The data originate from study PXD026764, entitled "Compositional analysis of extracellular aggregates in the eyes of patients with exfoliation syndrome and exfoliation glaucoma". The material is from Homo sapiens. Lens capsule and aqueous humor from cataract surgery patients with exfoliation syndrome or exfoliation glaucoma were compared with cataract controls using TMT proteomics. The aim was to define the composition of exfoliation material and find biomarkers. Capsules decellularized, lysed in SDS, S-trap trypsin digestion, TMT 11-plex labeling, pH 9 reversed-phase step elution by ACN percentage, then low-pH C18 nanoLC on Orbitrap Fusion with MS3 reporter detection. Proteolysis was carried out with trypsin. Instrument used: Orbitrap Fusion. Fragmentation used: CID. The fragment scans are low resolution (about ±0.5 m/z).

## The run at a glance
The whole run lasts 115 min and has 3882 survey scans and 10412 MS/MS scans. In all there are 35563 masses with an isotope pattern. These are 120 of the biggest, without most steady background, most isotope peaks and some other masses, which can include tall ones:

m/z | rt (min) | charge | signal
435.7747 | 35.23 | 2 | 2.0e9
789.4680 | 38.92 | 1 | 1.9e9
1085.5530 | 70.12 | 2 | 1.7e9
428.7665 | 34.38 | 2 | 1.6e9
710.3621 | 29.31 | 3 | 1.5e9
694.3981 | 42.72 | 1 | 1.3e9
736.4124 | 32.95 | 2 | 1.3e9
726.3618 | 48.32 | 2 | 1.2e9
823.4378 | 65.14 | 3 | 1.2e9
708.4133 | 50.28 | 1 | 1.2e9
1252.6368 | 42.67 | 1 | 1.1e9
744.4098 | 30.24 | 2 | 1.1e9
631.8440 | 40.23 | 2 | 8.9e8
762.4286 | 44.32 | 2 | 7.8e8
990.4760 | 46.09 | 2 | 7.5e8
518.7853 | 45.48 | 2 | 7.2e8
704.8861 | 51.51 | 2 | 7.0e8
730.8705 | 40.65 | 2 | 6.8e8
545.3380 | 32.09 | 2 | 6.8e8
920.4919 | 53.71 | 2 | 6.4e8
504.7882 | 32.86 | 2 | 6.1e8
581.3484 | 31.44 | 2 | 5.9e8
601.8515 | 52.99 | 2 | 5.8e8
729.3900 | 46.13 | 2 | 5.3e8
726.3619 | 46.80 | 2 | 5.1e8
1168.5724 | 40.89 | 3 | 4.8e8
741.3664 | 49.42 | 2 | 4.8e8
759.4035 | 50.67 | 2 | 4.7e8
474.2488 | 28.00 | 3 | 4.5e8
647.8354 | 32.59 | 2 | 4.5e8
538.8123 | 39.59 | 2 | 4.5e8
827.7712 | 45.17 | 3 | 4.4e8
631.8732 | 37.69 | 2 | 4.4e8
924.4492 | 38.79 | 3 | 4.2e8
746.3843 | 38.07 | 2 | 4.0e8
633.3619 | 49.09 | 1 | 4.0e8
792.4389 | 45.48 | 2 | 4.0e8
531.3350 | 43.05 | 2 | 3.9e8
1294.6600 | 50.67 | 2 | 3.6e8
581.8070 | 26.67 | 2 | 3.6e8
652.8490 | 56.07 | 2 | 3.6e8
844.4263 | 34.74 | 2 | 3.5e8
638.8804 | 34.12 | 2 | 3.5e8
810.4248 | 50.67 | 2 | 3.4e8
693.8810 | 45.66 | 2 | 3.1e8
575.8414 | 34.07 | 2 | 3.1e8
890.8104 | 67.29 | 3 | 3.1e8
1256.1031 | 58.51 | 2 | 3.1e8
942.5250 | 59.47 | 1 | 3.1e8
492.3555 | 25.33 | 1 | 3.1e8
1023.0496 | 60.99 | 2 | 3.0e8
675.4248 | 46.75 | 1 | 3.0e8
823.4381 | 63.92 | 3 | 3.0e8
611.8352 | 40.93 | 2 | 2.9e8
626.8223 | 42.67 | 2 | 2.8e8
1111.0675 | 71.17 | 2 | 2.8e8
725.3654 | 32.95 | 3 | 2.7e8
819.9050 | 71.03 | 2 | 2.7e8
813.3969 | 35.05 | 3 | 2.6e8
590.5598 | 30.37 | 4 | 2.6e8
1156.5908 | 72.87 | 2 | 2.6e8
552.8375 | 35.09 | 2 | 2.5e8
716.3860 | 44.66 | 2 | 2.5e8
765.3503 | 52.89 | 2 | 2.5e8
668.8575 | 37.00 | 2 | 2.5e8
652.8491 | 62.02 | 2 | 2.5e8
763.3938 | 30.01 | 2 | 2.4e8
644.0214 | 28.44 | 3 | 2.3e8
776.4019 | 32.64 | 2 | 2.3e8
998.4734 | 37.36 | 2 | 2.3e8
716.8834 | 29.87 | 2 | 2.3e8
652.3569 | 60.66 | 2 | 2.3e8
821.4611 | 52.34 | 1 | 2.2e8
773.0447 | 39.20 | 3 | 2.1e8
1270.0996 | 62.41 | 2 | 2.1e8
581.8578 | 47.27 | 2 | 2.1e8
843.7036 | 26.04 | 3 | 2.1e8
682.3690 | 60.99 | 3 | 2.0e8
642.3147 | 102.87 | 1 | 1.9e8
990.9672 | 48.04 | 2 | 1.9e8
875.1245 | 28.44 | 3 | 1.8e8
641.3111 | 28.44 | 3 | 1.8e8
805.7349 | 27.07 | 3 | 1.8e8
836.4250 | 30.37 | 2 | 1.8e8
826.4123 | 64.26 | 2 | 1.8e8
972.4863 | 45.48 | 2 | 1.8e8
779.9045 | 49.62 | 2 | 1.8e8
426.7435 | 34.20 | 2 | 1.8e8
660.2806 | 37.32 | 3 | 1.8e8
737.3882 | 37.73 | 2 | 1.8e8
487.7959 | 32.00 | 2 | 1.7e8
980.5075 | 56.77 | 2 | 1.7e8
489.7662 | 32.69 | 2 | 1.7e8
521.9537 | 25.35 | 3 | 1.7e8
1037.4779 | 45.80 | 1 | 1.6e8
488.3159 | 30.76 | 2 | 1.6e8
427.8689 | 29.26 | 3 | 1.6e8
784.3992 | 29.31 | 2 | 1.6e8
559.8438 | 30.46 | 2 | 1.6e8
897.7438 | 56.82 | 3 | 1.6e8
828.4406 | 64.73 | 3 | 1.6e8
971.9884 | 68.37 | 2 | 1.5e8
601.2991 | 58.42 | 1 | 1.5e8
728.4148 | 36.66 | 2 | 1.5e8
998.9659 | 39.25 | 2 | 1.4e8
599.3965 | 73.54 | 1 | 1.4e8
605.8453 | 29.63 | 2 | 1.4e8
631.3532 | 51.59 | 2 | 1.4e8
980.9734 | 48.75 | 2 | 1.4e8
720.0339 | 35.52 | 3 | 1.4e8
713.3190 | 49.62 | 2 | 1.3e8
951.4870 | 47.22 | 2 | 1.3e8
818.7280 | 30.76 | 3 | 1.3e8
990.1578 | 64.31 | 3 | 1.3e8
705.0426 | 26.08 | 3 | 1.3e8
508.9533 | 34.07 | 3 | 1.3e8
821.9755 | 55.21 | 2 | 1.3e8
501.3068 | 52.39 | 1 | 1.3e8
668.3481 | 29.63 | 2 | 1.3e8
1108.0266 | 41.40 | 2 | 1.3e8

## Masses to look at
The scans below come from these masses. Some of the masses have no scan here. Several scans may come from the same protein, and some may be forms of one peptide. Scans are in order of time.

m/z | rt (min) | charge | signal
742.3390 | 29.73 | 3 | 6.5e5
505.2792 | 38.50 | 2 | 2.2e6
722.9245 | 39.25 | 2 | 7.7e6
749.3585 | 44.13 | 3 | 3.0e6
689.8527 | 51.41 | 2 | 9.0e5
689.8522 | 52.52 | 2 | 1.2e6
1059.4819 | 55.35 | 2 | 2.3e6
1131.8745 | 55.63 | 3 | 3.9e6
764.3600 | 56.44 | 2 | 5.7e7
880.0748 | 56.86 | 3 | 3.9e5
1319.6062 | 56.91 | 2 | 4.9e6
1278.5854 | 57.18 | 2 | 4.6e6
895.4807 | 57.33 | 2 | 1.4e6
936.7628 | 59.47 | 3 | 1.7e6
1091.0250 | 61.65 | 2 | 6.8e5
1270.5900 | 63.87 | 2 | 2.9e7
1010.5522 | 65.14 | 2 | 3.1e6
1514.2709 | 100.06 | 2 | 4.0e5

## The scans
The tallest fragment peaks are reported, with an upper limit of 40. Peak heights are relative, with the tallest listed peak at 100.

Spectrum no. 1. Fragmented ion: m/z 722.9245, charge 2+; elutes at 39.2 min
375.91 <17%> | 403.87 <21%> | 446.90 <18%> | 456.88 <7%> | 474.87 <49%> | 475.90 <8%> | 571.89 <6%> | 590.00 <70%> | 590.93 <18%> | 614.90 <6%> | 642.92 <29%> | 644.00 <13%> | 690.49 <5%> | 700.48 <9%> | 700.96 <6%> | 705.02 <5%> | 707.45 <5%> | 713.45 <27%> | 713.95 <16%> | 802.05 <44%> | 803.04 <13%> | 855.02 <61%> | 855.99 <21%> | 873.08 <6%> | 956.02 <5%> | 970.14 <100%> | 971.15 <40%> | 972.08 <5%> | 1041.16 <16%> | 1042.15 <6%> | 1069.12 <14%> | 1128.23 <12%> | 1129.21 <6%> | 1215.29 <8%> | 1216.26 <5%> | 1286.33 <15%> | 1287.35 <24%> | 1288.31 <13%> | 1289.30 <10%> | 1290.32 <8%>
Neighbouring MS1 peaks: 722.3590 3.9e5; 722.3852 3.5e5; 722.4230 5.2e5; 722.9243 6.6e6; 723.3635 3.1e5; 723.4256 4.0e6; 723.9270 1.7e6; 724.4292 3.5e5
Sequence: [TMT6plex]-SSAPAPDTLK[TMT6plex] - 99%
From: Collagen alpha-4(IV) chain (COL4A4, P53420)
Labelled peaks:
375.91 <17%> <y1> | 403.87 <21%> <b2> | 446.90 <18%> <a3> | 456.88 <7%> <b3-H2O> | 474.87 <49%> <b3> | 475.90 <8%> <b3 M+1> | 571.89 <6%> <b4> | 590.00 <70%> <y3> | 590.93 <18%> <y3 M+1> | 614.90 <6%> <a5> | 642.92 <29%> <b5> | 644.00 <13%> <b5 M+1> | 690.49 <5%> <?> | 700.48 <9%> <?> | 700.96 <6%> <?> | 705.02 <5%> <y4> | 707.45 <5%> <?> | 713.45 <27%> <precursor-H2O(2+)> | 713.95 <16%> <?> | 802.05 <44%> <y5> | 803.04 <13%> <y5 M+1> | 855.02 <61%> <b7> | 855.99 <21%> <b7 M+1> | 873.08 <6%> <y6> | 956.02 <5%> <b8> | 970.14 <100%> <y7> | 971.15 <40%> <y7 M+1> | 972.08 <5%> <?> | 1041.16 <16%> <y8> | 1042.15 <6%> <y8 M+1> | 1069.12 <14%> <b9> | 1128.23 <12%> <y9> | 1129.21 <6%> <y9 M+1> | 1215.29 <8%> <?> | 1216.26 <5%> <?> | 1286.33 <15%> <?> | 1287.35 <24%> <?> | 1288.31 <13%> <?> | 1289.30 <10%> <?> | 1290.32 <8%> <?>

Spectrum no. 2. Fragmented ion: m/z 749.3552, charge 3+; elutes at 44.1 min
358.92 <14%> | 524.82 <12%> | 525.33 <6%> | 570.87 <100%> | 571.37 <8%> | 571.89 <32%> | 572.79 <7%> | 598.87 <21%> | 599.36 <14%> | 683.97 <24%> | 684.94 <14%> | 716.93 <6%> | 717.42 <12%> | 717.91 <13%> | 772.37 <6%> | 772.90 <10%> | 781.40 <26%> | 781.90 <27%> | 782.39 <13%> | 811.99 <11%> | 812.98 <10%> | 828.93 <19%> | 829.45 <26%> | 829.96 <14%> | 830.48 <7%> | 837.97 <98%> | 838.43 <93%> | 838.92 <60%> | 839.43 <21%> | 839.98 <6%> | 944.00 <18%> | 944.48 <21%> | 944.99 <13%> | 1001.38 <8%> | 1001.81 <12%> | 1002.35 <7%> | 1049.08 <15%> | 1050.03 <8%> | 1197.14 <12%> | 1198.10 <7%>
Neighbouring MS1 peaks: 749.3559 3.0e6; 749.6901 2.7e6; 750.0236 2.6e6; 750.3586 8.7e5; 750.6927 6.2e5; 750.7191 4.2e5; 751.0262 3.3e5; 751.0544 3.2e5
Sequence: K[TMT6plex]FDGPC[Carbamidomethyl]DPC[Carbamidomethyl]QGALPDPSR - 70%; else [TMT6plex]-KFDGPC[Carbamidomethyl]DPC[Carbamidomethyl]QGALPDPSR - 10%
Too few site-determining ions to place the modification firmly.
From: Agrin (AGRN, O00468), if the peptide is right
Labelled peaks, taking the likeliest candidate:
358.92 <14%> <y3> | 524.82 <12%> <b7(2+)> | 525.33 <6%> <?> | 570.87 <100%> <y5> | 571.37 <8%> <?> | 571.89 <32%> <?> | 572.79 <7%> <?> | 598.87 <21%> <y11(2+)> | 599.36 <14%> <?> | 683.97 <24%> <y6> | 684.94 <14%> <?> | 716.93 <6%> <?> | 717.42 <12%> <?> | 717.91 <13%> <b10(2+)> | 772.37 <6%> <b12-H2O(2+)> | 772.90 <10%> <?> | 781.40 <26%> <?> | 781.90 <27%> <b12(2+)> | 782.39 <13%> <?> | 811.99 <11%> <y8> | 812.98 <10%> <?> | 828.93 <19%> <?> | 829.45 <26%> <?> | 829.96 <14%> <?> | 830.48 <7%> <?> | 837.97 <98%> <b13(2+)> | 838.43 <93%> <?> | 838.92 <60%> <?> | 839.43 <21%> <?> | 839.98 <6%> <?> | 944.00 <18%> <b15(2+)> | 944.48 <21%> <?> | 944.99 <13%> <?> | 1001.38 <8%> <?> | 1001.81 <12%> <?> | 1002.35 <7%> <?> | 1049.08 <15%> <b7> | 1050.03 <8%> <b7 M+1> | 1197.14 <12%> <y11> | 1198.10 <7%> <y11 M+1>

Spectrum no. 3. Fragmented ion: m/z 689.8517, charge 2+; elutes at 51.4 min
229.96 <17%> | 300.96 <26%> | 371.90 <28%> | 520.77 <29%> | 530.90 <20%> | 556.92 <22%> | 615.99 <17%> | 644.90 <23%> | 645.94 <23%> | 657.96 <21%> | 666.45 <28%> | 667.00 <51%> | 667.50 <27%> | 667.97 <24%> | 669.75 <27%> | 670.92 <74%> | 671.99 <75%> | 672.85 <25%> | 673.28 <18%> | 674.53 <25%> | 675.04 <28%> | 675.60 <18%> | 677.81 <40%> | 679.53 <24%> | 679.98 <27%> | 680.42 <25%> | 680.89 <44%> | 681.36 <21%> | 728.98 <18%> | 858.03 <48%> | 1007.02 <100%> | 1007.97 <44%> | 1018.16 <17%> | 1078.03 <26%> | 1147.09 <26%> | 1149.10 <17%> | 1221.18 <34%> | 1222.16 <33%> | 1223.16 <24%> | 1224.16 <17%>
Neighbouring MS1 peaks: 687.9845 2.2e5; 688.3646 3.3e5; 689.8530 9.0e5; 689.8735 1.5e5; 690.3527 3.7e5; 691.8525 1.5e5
Sequence: [TMT6plex]-AAPFLEC[Carbamidomethyl]Q[Deamidated]GR - 98%
From: Collagen alpha-4(IV) chain (COL4A4, P53420)
Labelled peaks:
229.96 <17%> <?> | 300.96 <26%> <b1> | 371.90 <28%> <b2> | 520.77 <29%> <y4> | 530.90 <20%> <?> | 556.92 <22%> <?> | 615.99 <17%> <b4> | 644.90 <23%> <?> | 645.94 <23%> <?> | 657.96 <21%> <?> | 666.45 <28%> <?> | 667.00 <51%> <?> | 667.50 <27%> <?> | 667.97 <24%> <?> | 669.75 <27%> <?> | 670.92 <74%> <?> | 671.99 <75%> <?> | 672.85 <25%> <?> | 673.28 <18%> <?> | 674.53 <25%> <?> | 675.04 <28%> <?> | 675.60 <18%> <?> | 677.81 <40%> <?> | 679.53 <24%> <?> | 679.98 <27%> <?> | 680.42 <25%> <?> | 680.89 <44%> <precursor-H2O(2+)> | 681.36 <21%> <?> | 728.98 <18%> <b5> | 858.03 <48%> <b6> | 1007.02 <100%> <y8> | 1007.97 <44%> <y8 M+1> | 1018.16 <17%> <b7> | 1078.03 <26%> <y9> | 1147.09 <26%> <b8> | 1149.10 <17%> <?> | 1221.18 <34%> <?> | 1222.16 <33%> <?> | 1223.16 <24%> <?> | 1224.16 <17%> <?>

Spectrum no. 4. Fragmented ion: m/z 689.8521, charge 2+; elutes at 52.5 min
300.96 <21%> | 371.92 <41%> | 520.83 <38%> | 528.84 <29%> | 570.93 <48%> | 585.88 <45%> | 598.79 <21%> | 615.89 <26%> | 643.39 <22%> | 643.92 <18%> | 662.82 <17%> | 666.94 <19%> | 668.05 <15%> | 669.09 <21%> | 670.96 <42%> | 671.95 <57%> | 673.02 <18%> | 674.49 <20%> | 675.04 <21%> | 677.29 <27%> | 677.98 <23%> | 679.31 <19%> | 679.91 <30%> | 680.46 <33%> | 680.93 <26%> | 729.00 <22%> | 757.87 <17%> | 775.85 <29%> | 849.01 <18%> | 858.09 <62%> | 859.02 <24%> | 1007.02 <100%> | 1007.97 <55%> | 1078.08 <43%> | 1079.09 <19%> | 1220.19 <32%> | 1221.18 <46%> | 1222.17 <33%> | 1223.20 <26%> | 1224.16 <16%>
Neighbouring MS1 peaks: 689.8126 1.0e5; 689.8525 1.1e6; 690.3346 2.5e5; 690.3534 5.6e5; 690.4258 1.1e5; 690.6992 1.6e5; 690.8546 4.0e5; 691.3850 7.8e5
Same precursor as scan 3. The peaks in common include scan 3's b1, b2, b4, b5, b6, y4, y8 and y9.
Sequence: [TMT6plex]-AAPFLEC[Carbamidomethyl]Q[Deamidated]GR - 95%
From: Collagen alpha-4(IV) chain (COL4A4, P53420)
Labelled peaks:
300.96 <21%> <b1> | 371.92 <41%> <b2> | 520.83 <38%> <y4> | 528.84 <29%> <?> | 570.93 <48%> <?> | 585.88 <45%> <?> | 598.79 <21%> <?> | 615.89 <26%> <b4> | 643.39 <22%> <?> | 643.92 <18%> <?> | 662.82 <17%> <?> | 666.94 <19%> <?> | 668.05 <15%> <?> | 669.09 <21%> <?> | 670.96 <42%> <?> | 671.95 <57%> <?> | 673.02 <18%> <?> | 674.49 <20%> <?> | 675.04 <21%> <?> | 677.29 <27%> <?> | 677.98 <23%> <?> | 679.31 <19%> <?> | 679.91 <30%> <?> | 680.46 <33%> <precursor-H2O(2+)> | 680.93 <26%> <?> | 729.00 <22%> <b5> | 757.87 <17%> <?> | 775.85 <29%> <?> | 849.01 <18%> <?> | 858.09 <62%> <b6> | 859.02 <24%> <b6 M+1> | 1007.02 <100%> <y8> | 1007.97 <55%> <y8 M+1> | 1078.08 <43%> <y9> | 1079.09 <19%> <y9 M+1> | 1220.19 <32%> <?> | 1221.18 <46%> <?> | 1222.17 <33%> <?> | 1223.20 <26%> <?> | 1224.16 <16%> <?>

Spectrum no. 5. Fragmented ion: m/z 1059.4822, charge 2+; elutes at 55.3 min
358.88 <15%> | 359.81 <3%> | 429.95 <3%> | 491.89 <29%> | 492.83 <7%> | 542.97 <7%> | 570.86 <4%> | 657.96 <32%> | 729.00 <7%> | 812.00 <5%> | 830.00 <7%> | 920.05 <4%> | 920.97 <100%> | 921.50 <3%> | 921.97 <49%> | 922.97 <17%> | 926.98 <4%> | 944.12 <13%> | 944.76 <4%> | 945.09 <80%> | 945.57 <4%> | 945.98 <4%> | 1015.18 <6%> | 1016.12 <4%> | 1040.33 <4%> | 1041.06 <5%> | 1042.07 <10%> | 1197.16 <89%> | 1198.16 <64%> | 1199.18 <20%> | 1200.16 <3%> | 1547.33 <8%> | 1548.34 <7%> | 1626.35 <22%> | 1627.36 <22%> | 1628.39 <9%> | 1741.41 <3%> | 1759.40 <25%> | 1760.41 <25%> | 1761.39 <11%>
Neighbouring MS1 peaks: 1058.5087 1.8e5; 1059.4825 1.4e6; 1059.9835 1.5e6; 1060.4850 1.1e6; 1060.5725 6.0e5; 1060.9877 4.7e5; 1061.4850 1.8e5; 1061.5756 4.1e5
Sequence: [TMT6plex]-FDGPC[Carbamidomethyl]DPC[Carbamidomethyl]QGALPDPSR - 90%
From: Agrin (AGRN, O00468)
Labelled peaks:
358.88 <15%> <y3> | 359.81 <3%> <y3 M+1> | 429.95 <3%> <?> | 491.89 <29%> <b2> | 492.83 <7%> <b2 M+1> | 542.97 <7%> <?> | 570.86 <4%> <y5> | 657.96 <32%> <?> | 729.00 <7%> <?> | 812.00 <5%> <y8> | 830.00 <7%> <?> | 920.05 <4%> <?> | 920.97 <100%> <b6> | 921.50 <3%> <?> | 921.97 <49%> <?> | 922.97 <17%> <?> | 926.98 <4%> <?> | 944.12 <13%> <?> | 944.76 <4%> <?> | 945.09 <80%> <?> | 945.57 <4%> <?> | 945.98 <4%> <?> | 1015.18 <6%> <?> | 1016.12 <4%> <?> | 1040.33 <4%> <?> | 1041.06 <5%> <?> | 1042.07 <10%> <?> | 1197.16 <89%> <y11> | 1198.16 <64%> <y11 M+1> | 1199.18 <20%> <?> | 1200.16 <3%> <?> | 1547.33 <8%> <b12> | 1548.34 <7%> <b12 M+1> | 1626.35 <22%> <y15> | 1627.36 <22%> <?> | 1628.39 <9%> <?> | 1741.41 <3%> <?> | 1759.40 <25%> <b14> | 1760.41 <25%> <b14 M+1> | 1761.39 <11%> <?>

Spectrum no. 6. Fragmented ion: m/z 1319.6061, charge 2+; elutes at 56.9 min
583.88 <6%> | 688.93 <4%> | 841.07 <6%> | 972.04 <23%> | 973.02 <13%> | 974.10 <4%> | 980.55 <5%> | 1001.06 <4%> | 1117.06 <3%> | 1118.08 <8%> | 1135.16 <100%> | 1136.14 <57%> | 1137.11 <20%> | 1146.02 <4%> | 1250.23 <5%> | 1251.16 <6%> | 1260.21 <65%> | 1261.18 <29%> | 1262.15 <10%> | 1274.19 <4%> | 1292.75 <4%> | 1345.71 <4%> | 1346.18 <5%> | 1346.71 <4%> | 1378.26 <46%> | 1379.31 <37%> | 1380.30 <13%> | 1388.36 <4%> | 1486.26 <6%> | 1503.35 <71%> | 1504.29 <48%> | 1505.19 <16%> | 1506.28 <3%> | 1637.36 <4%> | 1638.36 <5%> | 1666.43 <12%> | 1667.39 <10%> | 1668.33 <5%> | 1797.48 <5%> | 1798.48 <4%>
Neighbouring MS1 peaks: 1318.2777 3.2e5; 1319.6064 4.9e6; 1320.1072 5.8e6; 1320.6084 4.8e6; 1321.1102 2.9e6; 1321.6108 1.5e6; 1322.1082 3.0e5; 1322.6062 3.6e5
Sequence: [TMT6plex]-GAPEGTVC[Carbamidomethyl]GSDGADYPGEC[Carbamidomethyl]QLLR - 90%
From: Agrin (AGRN, O00468)
Labelled peaks:
583.88 <6%> <b4> | 688.93 <4%> <y5> | 841.07 <6%> <b7> | 972.04 <23%> <y8> | 973.02 <13%> <y8 M+1> | 974.10 <4%> <?> | 980.55 <5%> <?> | 1001.06 <4%> <b8> | 1117.06 <3%> <?> | 1118.08 <8%> <?> | 1135.16 <100%> <y9> | 1136.14 <57%> <y9 M+1> | 1137.11 <20%> <?> | 1146.02 <4%> <?> | 1250.23 <5%> <y10> | 1251.16 <6%> <?> | 1260.21 <65%> <b11> | 1261.18 <29%> <b11 M+1> | 1262.15 <10%> <?> | 1274.19 <4%> <?> | 1292.75 <4%> <?> | 1345.71 <4%> <?> | 1346.18 <5%> <?> | 1346.71 <4%> <?> | 1378.26 <46%> <y12> | 1379.31 <37%> <y12 M+1> | 1380.30 <13%> <?> | 1388.36 <4%> <b13> | 1486.26 <6%> <b14-NH3> | 1503.35 <71%> <b14> | 1504.29 <48%> <b14 M+1> | 1505.19 <16%> <?> | 1506.28 <3%> <?> | 1637.36 <4%> <y15> | 1638.36 <5%> <a15> | 1666.43 <12%> <b15> | 1667.39 <10%> <b15 M+1> | 1668.33 <5%> <?> | 1797.48 <5%> <y16> | 1798.48 <4%> <y16 M+1>

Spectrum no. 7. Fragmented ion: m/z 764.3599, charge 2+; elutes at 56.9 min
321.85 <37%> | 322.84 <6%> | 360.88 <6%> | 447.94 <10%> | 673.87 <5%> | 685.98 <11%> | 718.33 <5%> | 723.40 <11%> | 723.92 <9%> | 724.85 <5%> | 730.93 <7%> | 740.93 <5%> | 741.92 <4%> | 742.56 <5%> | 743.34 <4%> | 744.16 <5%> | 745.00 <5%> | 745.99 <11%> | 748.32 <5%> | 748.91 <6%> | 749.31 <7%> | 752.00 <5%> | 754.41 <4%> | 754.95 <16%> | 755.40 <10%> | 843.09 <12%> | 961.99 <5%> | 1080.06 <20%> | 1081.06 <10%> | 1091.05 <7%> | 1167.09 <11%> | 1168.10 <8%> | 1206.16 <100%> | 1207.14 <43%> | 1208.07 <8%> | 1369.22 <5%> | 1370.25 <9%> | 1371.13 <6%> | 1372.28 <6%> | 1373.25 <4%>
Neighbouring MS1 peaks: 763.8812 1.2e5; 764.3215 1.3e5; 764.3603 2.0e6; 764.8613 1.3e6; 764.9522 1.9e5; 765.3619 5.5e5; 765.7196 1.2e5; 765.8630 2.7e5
Sequence: [TMT6plex]-MSPGSC[Carbamidomethyl]LEDFR - 95%
From: Collagen alpha-4(IV) chain (COL4A4, P53420)
Labelled peaks:
321.85 <37%> <y2> | 322.84 <6%> <?> | 360.88 <6%> <b1> | 447.94 <10%> <b2> | 673.87 <5%> <?> | 685.98 <11%> <?> | 718.33 <5%> <?> | 723.40 <11%> <?> | 723.92 <9%> <?> | 724.85 <5%> <?> | 730.93 <7%> <?> | 740.93 <5%> <?> | 741.92 <4%> <?> | 742.56 <5%> <?> | 743.34 <4%> <?> | 744.16 <5%> <?> | 745.00 <5%> <?> | 745.99 <11%> <?> | 748.32 <5%> <?> | 748.91 <6%> <?> | 749.31 <7%> <?> | 752.00 <5%> <?> | 754.41 <4%> <?> | 754.95 <16%> <precursor-H2O(2+)> | 755.40 <10%> <?> | 843.09 <12%> <?> | 961.99 <5%> <b7> | 1080.06 <20%> <y9> | 1081.06 <10%> <y9 M+1> | 1091.05 <7%> <b8> | 1167.09 <11%> <y10> | 1168.10 <8%> <y10 M+1> | 1206.16 <100%> <b9> | 1207.14 <43%> <b9 M+1> | 1208.07 <8%> <?> | 1369.22 <5%> <?> | 1370.25 <9%> <?> | 1371.13 <6%> <?> | 1372.28 <6%> <?> | 1373.25 <4%> <?>

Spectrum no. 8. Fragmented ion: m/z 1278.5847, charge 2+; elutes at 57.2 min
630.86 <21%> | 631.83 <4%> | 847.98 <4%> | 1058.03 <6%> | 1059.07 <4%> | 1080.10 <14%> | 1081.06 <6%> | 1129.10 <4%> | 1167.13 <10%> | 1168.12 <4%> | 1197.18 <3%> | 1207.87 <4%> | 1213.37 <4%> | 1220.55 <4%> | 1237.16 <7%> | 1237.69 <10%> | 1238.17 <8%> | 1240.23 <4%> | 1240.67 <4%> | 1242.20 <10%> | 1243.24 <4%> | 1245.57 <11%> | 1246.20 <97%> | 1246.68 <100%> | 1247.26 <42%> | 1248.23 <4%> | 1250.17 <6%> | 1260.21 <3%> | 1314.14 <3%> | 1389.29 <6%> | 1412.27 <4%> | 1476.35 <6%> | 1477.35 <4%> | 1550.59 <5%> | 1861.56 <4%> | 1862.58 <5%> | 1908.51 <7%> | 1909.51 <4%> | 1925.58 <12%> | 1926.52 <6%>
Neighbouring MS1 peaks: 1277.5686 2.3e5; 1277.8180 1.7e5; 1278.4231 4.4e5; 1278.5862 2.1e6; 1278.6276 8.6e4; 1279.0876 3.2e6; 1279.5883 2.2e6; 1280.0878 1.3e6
Relative to scan 7, this peptide measures about 1028.45 Da heavier. The peaks in common include scan 7's y9 and y10. Moved by the same mass: that scan's b1 to 1389.29 (b13 here), b2 to 1476.35 (b14 here).
Sequence: [TMT6plex]-TGAGDQGGGQALM[Oxidation]SPGSC[Carbamidomethyl]LEDFR - 75%
From: Collagen alpha-4(IV) chain (COL4A4, P53420), if the peptide is right
Labelled peaks:
630.86 <21%> <b5> | 631.83 <4%> <b5 M+1> | 847.98 <4%> <?> | 1058.03 <6%> <b10> | 1059.07 <4%> <b10 M+1> | 1080.10 <14%> <y9> | 1081.06 <6%> <y9 M+1> | 1129.10 <4%> <b11> | 1167.13 <10%> <y10> | 1168.12 <4%> <y10 M+1> | 1197.18 <3%> <?> | 1207.87 <4%> <?> | 1213.37 <4%> <?> | 1220.55 <4%> <?> | 1237.16 <7%> <?> | 1237.69 <10%> <?> | 1238.17 <8%> <?> | 1240.23 <4%> <?> | 1240.67 <4%> <?> | 1242.20 <10%> <b12> | 1243.24 <4%> <b12 M+1> | 1245.57 <11%> <?> | 1246.20 <97%> <?> | 1246.68 <100%> <?> | 1247.26 <42%> <?> | 1248.23 <4%> <?> | 1250.17 <6%> <?> | 1260.21 <3%> <?> | 1314.14 <3%> <y11> | 1389.29 <6%> <b13> | 1412.27 <4%> <?> | 1476.35 <6%> <b14> | 1477.35 <4%> <b14 M+1> | 1550.59 <5%> <?> | 1861.56 <4%> <?> | 1862.58 <5%> <?> | 1908.51 <7%> <y18-NH3> | 1909.51 <4%> <y18-NH3 M+1> | 1925.58 <12%> <y18> | 1926.52 <6%> <y18 M+1>

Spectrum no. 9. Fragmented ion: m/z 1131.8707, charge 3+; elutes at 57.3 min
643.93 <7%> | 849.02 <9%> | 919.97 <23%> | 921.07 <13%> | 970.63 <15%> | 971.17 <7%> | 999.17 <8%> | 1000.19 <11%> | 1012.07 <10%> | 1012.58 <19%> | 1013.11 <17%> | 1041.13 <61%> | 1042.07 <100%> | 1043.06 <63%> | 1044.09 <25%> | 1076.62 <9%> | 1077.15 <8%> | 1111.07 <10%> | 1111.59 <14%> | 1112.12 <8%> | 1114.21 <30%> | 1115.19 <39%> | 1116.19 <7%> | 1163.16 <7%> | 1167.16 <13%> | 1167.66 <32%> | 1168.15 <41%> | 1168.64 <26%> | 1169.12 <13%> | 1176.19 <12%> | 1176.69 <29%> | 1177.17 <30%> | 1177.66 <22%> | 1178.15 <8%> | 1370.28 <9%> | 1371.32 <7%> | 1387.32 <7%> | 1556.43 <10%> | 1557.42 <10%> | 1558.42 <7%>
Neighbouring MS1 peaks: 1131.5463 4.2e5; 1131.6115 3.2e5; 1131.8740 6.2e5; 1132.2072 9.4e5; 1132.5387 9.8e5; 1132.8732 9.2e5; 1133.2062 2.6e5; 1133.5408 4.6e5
Sequence: [TMT6plex]-C[Carbamidomethyl]AVC[Carbamidomethyl]EAPAQAVAVHSQDQSIPPC[Carbamidomethyl]PQ[Deamidated]TWR - 20%; else [TMT6plex]-C[Carbamidomethyl]AVC[Carbamidomethyl]EAPAQAVAVHSQDQ[Deamidated]SIPPC[Carbamidomethyl]PQTWR - 15%; else [TMT6plex]-C[Carbamidomethyl]AVC[Carbamidomethyl]EAPAQAVAVHSQ[Deamidated]DQSIPPC[Carbamidomethyl]PQTWR - 5%; else [TMT6plex]-C[Carbamidomethyl]AVC[Carbamidomethyl]EAPAQ[Deamidated]AVAVHSQDQSIPPC[Carbamidomethyl]PQTWR - 5%
Too few site-determining ions to place the modification firmly.
From: Collagen alpha-4(IV) chain (COL4A4, P53420), if the peptide is right
Labelled peaks, taking the likeliest candidate:
643.93 <7%> <?> | 849.02 <9%> <?> | 919.97 <23%> <?> | 921.07 <13%> <?> | 970.63 <15%> <?> | 971.17 <7%> <?> | 999.17 <8%> <?> | 1000.19 <11%> <?> | 1012.07 <10%> <?> | 1012.58 <19%> <b17(2+)> | 1013.11 <17%> <?> | 1041.13 <61%> <?> | 1042.07 <100%> <?> | 1043.06 <63%> <?> | 1044.09 <25%> <?> | 1076.62 <9%> <b18(2+)> | 1077.15 <8%> <?> | 1111.07 <10%> <b19-H2O(2+)> | 1111.59 <14%> <?> | 1112.12 <8%> <?> | 1114.21 <30%> <?> | 1115.19 <39%> <?> | 1116.19 <7%> <?> | 1163.16 <7%> <?> | 1167.16 <13%> <?> | 1167.66 <32%> <b20-H2O(2+)> | 1168.15 <41%> <?> | 1168.64 <26%> <?> | 1169.12 <13%> <?> | 1176.19 <12%> <?> | 1176.69 <29%> <b20(2+)> | 1177.17 <30%> <?> | 1177.66 <22%> <?> | 1178.15 <8%> <?> | 1370.28 <9%> <?> | 1371.32 <7%> <?> | 1387.32 <7%> <?> | 1556.43 <10%> <?> | 1557.42 <10%> <?> | 1558.42 <7%> <?>

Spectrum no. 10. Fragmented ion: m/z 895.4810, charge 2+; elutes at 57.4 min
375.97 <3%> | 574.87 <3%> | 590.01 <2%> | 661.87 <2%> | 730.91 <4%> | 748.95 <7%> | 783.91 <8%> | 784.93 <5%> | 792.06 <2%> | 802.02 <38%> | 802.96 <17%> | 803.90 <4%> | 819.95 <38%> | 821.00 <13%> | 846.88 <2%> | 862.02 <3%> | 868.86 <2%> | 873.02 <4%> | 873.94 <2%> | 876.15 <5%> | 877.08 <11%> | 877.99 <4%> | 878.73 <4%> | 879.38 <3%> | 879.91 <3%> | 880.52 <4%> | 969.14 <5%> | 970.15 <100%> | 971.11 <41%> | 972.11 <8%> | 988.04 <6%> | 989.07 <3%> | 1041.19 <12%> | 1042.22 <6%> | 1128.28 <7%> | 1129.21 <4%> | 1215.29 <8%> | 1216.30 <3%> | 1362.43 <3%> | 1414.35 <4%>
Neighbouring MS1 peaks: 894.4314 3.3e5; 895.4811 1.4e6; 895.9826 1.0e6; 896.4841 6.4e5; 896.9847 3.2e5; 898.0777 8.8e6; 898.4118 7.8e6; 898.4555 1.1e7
Against scan 1, the neutral mass is about 345.11 Da heavier. Shared peaks include that scan's y1, y3, y7, y8 and y9. Moved by the same mass: scan 1's b2 to 748.95 (b7 here), b3 to 819.95 (b8 here), b5 to 988.04 (b10 here), b9 to 1414.35 (b14 here).
Sequence: ADLQFSSAPAPDTLK[TMT6plex] - 99%
From: Collagen alpha-4(IV) chain (COL4A4, P53420)
Labelled peaks:
375.97 <3%> <y1> | 574.87 <3%> <b5> | 590.01 <2%> <y3> | 661.87 <2%> <b6> | 730.91 <4%> <b7-H2O> | 748.95 <7%> <b7> | 783.91 <8%> <?> | 784.93 <5%> <?> | 792.06 <2%> <a8> | 802.02 <38%> <?> | 802.96 <17%> <?> | 803.90 <4%> <?> | 819.95 <38%> <b8> | 821.00 <13%> <b8 M+1> | 846.88 <2%> <?> | 862.02 <3%> <?> | 868.86 <2%> <?> | 873.02 <4%> <?> | 873.94 <2%> <?> | 876.15 <5%> <?> | 877.08 <11%> <?> | 877.99 <4%> <?> | 878.73 <4%> <?> | 879.38 <3%> <?> | 879.91 <3%> <?> | 880.52 <4%> <?> | 969.14 <5%> <?> | 970.15 <100%> <y7> | 971.11 <41%> <y7 M+1> | 972.11 <8%> <?> | 988.04 <6%> <b10> | 989.07 <3%> <b10 M+1> | 1041.19 <12%> <y8> | 1042.22 <6%> <y8 M+1> | 1128.28 <7%> <y9> | 1129.21 <4%> <y9 M+1> | 1215.29 <8%> <y10> | 1216.30 <3%> <y10 M+1> | 1362.43 <3%> <y11> | 1414.35 <4%> <b14>

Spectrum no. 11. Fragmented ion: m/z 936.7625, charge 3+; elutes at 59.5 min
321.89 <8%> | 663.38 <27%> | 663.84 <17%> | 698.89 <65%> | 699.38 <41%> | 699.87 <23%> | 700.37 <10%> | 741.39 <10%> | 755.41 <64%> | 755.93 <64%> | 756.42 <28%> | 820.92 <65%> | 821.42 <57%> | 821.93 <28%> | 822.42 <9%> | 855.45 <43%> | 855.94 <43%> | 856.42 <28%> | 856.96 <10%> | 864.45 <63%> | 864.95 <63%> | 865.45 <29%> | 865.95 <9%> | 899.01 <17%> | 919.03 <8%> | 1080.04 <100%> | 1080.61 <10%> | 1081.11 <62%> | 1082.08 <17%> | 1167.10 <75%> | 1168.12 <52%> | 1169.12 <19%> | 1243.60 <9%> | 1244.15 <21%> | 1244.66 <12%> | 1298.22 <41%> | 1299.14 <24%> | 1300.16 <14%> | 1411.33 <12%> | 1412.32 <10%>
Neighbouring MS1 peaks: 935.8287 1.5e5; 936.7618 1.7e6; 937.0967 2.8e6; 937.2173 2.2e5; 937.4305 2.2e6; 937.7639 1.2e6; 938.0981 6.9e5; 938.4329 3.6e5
Against scan 7, this peptide measures about 1280.56 Da heavier. Recurring here: scan 7's y2, y9 and y10.
Sequence: [TMT6plex]-MHTGAGDQGGGQALMSPGSC[Carbamidomethyl]LEDFR - 90%
From: Collagen alpha-4(IV) chain (COL4A4, P53420)
Labelled peaks:
321.89 <8%> <y2> | 663.38 <27%> <b12(2+)> | 663.84 <17%> <?> | 698.89 <65%> <b13(2+)> | 699.38 <41%> <?> | 699.87 <23%> <?> | 700.37 <10%> <?> | 741.39 <10%> <y13(2+)> | 755.41 <64%> <b14(2+)> | 755.93 <64%> <?> | 756.42 <28%> <?> | 820.92 <65%> <b15(2+)> | 821.42 <57%> <?> | 821.93 <28%> <?> | 822.42 <9%> <?> | 855.45 <43%> <?> | 855.94 <43%> <?> | 856.42 <28%> <?> | 856.96 <10%> <?> | 864.45 <63%> <?> | 864.95 <63%> <b16(2+)> | 865.45 <29%> <?> | 865.95 <9%> <?> | 899.01 <17%> <b7> | 919.03 <8%> <?> | 1080.04 <100%> <y9> | 1080.61 <10%> <?> | 1081.11 <62%> <?> | 1082.08 <17%> <?> | 1167.10 <75%> <y10> | 1168.12 <52%> <y10 M+1> | 1169.12 <19%> <?> | 1243.60 <9%> <?> | 1244.15 <21%> <b23(2+)> | 1244.66 <12%> <?> | 1298.22 <41%> <y11> | 1299.14 <24%> <y11 M+1> | 1300.16 <14%> <?> | 1411.33 <12%> <y12> | 1412.32 <10%> <y12 M+1>

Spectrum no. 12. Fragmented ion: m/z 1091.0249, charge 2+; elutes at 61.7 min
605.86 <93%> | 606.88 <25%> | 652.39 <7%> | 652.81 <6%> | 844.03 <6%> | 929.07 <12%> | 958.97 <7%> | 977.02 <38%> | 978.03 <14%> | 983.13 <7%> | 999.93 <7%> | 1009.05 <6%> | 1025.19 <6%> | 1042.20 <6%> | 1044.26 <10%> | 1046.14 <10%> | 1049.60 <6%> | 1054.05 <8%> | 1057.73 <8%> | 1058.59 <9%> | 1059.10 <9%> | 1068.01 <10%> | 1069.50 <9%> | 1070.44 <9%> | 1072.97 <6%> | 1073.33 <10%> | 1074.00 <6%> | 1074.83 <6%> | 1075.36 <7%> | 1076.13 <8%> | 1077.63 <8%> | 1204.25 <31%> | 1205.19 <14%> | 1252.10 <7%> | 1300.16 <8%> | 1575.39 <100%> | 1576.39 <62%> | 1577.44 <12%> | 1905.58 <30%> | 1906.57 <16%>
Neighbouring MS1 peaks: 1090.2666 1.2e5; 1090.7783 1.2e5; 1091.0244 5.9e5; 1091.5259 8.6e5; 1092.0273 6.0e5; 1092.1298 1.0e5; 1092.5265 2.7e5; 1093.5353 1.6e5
Sequence: [TMT6plex]-GFGDPLIC[Carbamidomethyl]DNQVSTGDTR - 30%
From: Agrin (AGRN, O00468), if the peptide is right
Labelled peaks:
605.86 <93%> <b4> | 606.88 <25%> <b4 M+1> | 652.39 <7%> <?> | 652.81 <6%> <?> | 844.03 <6%> <?> | 929.07 <12%> <b7> | 958.97 <7%> <y9-H2O> | 977.02 <38%> <y9> | 978.03 <14%> <y9 M+1> | 983.13 <7%> <?> | 999.93 <7%> <?> | 1009.05 <6%> <?> | 1025.19 <6%> <?> | 1042.20 <6%> <?> | 1044.26 <10%> <?> | 1046.14 <10%> <?> | 1049.60 <6%> <?> | 1054.05 <8%> <?> | 1057.73 <8%> <?> | 1058.59 <9%> <?> | 1059.10 <9%> <?> | 1068.01 <10%> <?> | 1069.50 <9%> <?> | 1070.44 <9%> <?> | 1072.97 <6%> <?> | 1073.33 <10%> <?> | 1074.00 <6%> <y10-H2O> | 1074.83 <6%> <?> | 1075.36 <7%> <?> | 1076.13 <8%> <?> | 1077.63 <8%> <?> | 1204.25 <31%> <b9> | 1205.19 <14%> <b9 M+1> | 1252.10 <7%> <y11> | 1300.16 <8%> <b10-H2O> | 1575.39 <100%> <y14> | 1576.39 <62%> <y14 M+1> | 1577.44 <12%> <?> | 1905.58 <30%> <b16> | 1906.57 <16%> <b16 M+1>

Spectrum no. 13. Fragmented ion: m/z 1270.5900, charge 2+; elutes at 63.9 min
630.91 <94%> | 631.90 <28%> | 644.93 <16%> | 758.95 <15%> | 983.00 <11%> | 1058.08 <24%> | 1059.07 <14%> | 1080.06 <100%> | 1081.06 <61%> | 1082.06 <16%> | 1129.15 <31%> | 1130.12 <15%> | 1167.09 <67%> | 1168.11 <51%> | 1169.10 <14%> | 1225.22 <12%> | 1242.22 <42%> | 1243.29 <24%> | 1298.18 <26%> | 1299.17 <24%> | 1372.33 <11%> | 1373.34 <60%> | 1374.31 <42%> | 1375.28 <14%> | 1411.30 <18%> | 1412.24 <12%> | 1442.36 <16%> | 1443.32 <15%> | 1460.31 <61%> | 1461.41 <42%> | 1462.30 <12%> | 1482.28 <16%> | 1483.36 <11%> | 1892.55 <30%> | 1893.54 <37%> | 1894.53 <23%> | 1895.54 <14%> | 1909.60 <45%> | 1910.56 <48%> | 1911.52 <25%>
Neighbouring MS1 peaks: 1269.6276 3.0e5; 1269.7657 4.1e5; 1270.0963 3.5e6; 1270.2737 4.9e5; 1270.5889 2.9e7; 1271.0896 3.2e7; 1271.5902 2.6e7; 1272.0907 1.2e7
Against scan 11, the neutral mass is about 268.10 Da lighter. Shared peaks include scan 11's y9, y10, y11 and y12. Shifted by that mass: scan 11's b7 to 630.91 (b5 here).
Sequence: [TMT6plex]-TGAGDQGGGQALMSPGSC[Carbamidomethyl]LEDFR - 90%
From: Collagen alpha-4(IV) chain (COL4A4, P53420)
Labelled peaks:
630.91 <94%> <b5> | 631.90 <28%> <b5 M+1> | 644.93 <16%> <?> | 758.95 <15%> <b6> | 983.00 <11%> <y8> | 1058.08 <24%> <b10> | 1059.07 <14%> <b10 M+1> | 1080.06 <100%> <y9> | 1081.06 <61%> <y9 M+1> | 1082.06 <16%> <?> | 1129.15 <31%> <b11> | 1130.12 <15%> <b11 M+1> | 1167.09 <67%> <y10> | 1168.11 <51%> <y10 M+1> | 1169.10 <14%> <?> | 1225.22 <12%> <b12-NH3> | 1242.22 <42%> <b12> | 1243.29 <24%> <b12 M+1> | 1298.18 <26%> <y11> | 1299.17 <24%> <y11 M+1> | 1372.33 <11%> <?> | 1373.34 <60%> <b13> | 1374.31 <42%> <b13 M+1> | 1375.28 <14%> <?> | 1411.30 <18%> <y12> | 1412.24 <12%> <y12 M+1> | 1442.36 <16%> <b14-H2O> | 1443.32 <15%> <?> | 1460.31 <61%> <b14> | 1461.41 <42%> <b14 M+1> | 1462.30 <12%> <?> | 1482.28 <16%> <y13> | 1483.36 <11%> <y13 M+1> | 1892.55 <30%> <?> | 1893.54 <37%> <?> | 1894.53 <23%> <?> | 1895.54 <14%> <?> | 1909.60 <45%> <y18> | 1910.56 <48%> <y18 M+1> | 1911.52 <25%> <?>

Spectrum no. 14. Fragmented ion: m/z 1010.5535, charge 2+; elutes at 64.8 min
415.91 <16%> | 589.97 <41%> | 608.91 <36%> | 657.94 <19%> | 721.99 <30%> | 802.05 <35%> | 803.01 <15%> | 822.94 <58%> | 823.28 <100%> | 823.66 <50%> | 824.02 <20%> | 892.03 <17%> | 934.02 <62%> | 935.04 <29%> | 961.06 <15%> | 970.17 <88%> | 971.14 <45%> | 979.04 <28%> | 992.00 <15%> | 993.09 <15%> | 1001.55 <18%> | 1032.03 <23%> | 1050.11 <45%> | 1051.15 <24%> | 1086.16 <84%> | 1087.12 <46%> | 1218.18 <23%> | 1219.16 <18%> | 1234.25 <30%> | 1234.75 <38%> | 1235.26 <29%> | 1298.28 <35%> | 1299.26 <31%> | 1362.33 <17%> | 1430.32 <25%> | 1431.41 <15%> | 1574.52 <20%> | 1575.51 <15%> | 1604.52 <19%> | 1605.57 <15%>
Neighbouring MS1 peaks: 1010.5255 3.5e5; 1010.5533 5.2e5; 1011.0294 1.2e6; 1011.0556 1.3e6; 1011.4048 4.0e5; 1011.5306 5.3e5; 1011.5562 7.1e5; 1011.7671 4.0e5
Against scan 10, this peptide measures about 230.14 Da heavier. The peaks in common include that scan's y3, y7 and y11. Shifted by that mass: scan 10's b6 to 892.03, b7 to 979.04, b8 to 1050.11, b10 to 1218.18.
Sequence: [TMT6plex]-ADLQ[Deamidated]FSSAPAPDTLK[TMT6plex] - 95%
From: Collagen alpha-4(IV) chain (COL4A4, P53420)
Labelled peaks:
415.91 <16%> <b2> | 589.97 <41%> <y3> | 608.91 <36%> <?> | 657.94 <19%> <b4> | 721.99 <30%> <?> | 802.05 <35%> <y5> | 803.01 <15%> <y5 M+1> | 822.94 <58%> <?> | 823.28 <100%> <?> | 823.66 <50%> <?> | 824.02 <20%> <?> | 892.03 <17%> <b6> | 934.02 <62%> <?> | 935.04 <29%> <?> | 961.06 <15%> <b7-H2O> | 970.17 <88%> <y7> | 971.14 <45%> <y7 M+1> | 979.04 <28%> <b7> | 992.00 <15%> <?> | 993.09 <15%> <?> | 1001.55 <18%> <?> | 1032.03 <23%> <b8-H2O> | 1050.11 <45%> <b8> | 1051.15 <24%> <b8 M+1> | 1086.16 <84%> <?> | 1087.12 <46%> <?> | 1218.18 <23%> <b10> | 1219.16 <18%> <b10 M+1> | 1234.25 <30%> <?> | 1234.75 <38%> <?> | 1235.26 <29%> <?> | 1298.28 <35%> <b11-NH3> | 1299.26 <31%> <b11-NH3 M+1> | 1362.33 <17%> <y11> | 1430.32 <25%> <b12> | 1431.41 <15%> <b12 M+1> | 1574.52 <20%> <?> | 1575.51 <15%> <?> | 1604.52 <19%> <y13> | 1605.57 <15%> <y13 M+1>

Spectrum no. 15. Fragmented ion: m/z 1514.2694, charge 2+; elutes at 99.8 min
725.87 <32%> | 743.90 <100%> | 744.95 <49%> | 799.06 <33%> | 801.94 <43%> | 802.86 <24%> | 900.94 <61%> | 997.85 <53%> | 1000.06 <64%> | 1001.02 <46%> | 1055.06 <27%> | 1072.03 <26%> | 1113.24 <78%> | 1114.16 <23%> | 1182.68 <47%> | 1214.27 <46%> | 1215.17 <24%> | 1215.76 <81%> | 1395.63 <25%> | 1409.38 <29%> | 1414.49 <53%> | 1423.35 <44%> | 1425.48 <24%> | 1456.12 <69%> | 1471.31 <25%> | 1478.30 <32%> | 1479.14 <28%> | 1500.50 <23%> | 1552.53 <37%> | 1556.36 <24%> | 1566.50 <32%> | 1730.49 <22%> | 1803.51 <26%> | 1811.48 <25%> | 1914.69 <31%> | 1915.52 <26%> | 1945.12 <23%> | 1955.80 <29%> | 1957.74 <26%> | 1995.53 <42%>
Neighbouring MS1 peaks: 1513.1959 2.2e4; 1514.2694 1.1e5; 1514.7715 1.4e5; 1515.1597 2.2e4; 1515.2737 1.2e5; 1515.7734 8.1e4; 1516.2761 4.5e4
Sequence: [TMT6plex]-EEEANVVLTGTVEEILNVDPVQHTY - 30%
From: Agrin (AGRN, O00468), if the peptide is right
Labelled peaks:
725.87 <32%> <?> | 743.90 <100%> <y6> | 744.95 <49%> <y6 M+1> | 799.06 <33%> <?> | 801.94 <43%> <b5> | 802.86 <24%> <b5 M+1> | 900.94 <61%> <?> | 997.85 <53%> <?> | 1000.06 <64%> <b7> | 1001.02 <46%> <b7 M+1> | 1055.06 <27%> <y9-NH3 or y19-H2O(2+)> | 1072.03 <26%> <y9> | 1113.24 <78%> <b8> | 1114.16 <23%> <b8 M+1> | 1182.68 <47%> <?> | 1214.27 <46%> <b9> | 1215.17 <24%> <b9 M+1> | 1215.76 <81%> <?> | 1395.63 <25%> <?> | 1409.38 <29%> <y12-H2O> | 1414.49 <53%> <?> | 1423.35 <44%> <b24(2+)> | 1425.48 <24%> <?> | 1456.12 <69%> <?> | 1471.31 <25%> <b12> | 1478.30 <32%> <?> | 1479.14 <28%> <?> | 1500.50 <23%> <?> | 1552.53 <37%> <?> | 1556.36 <24%> <y13> | 1566.50 <32%> <?> | 1730.49 <22%> <?> | 1803.51 <26%> <?> | 1811.48 <25%> <?> | 1914.69 <31%> <y17> | 1915.52 <26%> <y17 M+1> | 1945.12 <23%> <?> | 1955.80 <29%> <b16> | 1957.74 <26%> <?> | 1995.53 <42%> <?>

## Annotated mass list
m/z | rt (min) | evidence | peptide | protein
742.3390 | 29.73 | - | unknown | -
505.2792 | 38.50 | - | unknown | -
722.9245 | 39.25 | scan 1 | [TMT6plex]-SSAPAPDTLK[TMT6plex] | COL4A4
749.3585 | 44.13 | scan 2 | K[TMT6plex]FDGPC[Carbamidomethyl]DPC[Carbamidomethyl]QGALPDPSR (uncertain) | AGRN, if the peptide is right
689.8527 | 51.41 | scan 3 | [TMT6plex]-AAPFLEC[Carbamidomethyl]Q[Deamidated]GR | COL4A4
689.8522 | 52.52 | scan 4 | [TMT6plex]-AAPFLEC[Carbamidomethyl]Q[Deamidated]GR | COL4A4
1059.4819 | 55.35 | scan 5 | [TMT6plex]-FDGPC[Carbamidomethyl]DPC[Carbamidomethyl]QGALPDPSR | AGRN
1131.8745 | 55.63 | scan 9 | [TMT6plex]-C[Carbamidomethyl]AVC[Carbamidomethyl]EAPAQAVAVHSQDQSIPPC[Carbamidomethyl]PQ[Deamidated]TWR (only a guess) | COL4A4, if the peptide is right
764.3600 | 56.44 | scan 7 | [TMT6plex]-MSPGSC[Carbamidomethyl]LEDFR | COL4A4
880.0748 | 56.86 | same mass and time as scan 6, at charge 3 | [TMT6plex]-GAPEGTVC[Carbamidomethyl]GSDGADYPGEC[Carbamidomethyl]QLLR | AGRN
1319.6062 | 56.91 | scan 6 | [TMT6plex]-GAPEGTVC[Carbamidomethyl]GSDGADYPGEC[Carbamidomethyl]QLLR | AGRN
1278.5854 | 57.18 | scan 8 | [TMT6plex]-TGAGDQGGGQALM[Oxidation]SPGSC[Carbamidomethyl]LEDFR (uncertain) | COL4A4, if the peptide is right
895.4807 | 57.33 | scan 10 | ADLQFSSAPAPDTLK[TMT6plex] | COL4A4
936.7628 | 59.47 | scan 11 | [TMT6plex]-MHTGAGDQGGGQALMSPGSC[Carbamidomethyl]LEDFR | COL4A4
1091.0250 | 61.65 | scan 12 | [TMT6plex]-GFGDPLIC[Carbamidomethyl]DNQVSTGDTR (only a guess) | AGRN, if the peptide is right
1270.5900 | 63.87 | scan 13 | [TMT6plex]-TGAGDQGGGQALMSPGSC[Carbamidomethyl]LEDFR | COL4A4
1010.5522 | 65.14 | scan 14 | [TMT6plex]-ADLQ[Deamidated]FSSAPAPDTLK[TMT6plex] | COL4A4
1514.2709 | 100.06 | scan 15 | [TMT6plex]-EEEANVVLTGTVEEILNVDPVQHTY (only a guess) | AGRN, if the peptide is right

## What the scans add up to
- Scans 1, 3, 4, 7, 10, 11, 13 and 14: 6 peptides of Collagen alpha-4(IV) chain (COL4A4, P53420). These scans cover residues 1603-1637 and 1657-1671 of its 1690 residues. Scans 8 and 9 may belong here too.
- Scans 5 and 6: 2 peptides of Agrin (AGRN, O00468). These scans cover residues 278-300 and 313-329 of its 2068 residues. Scans 2, 12 and 15 may belong here too.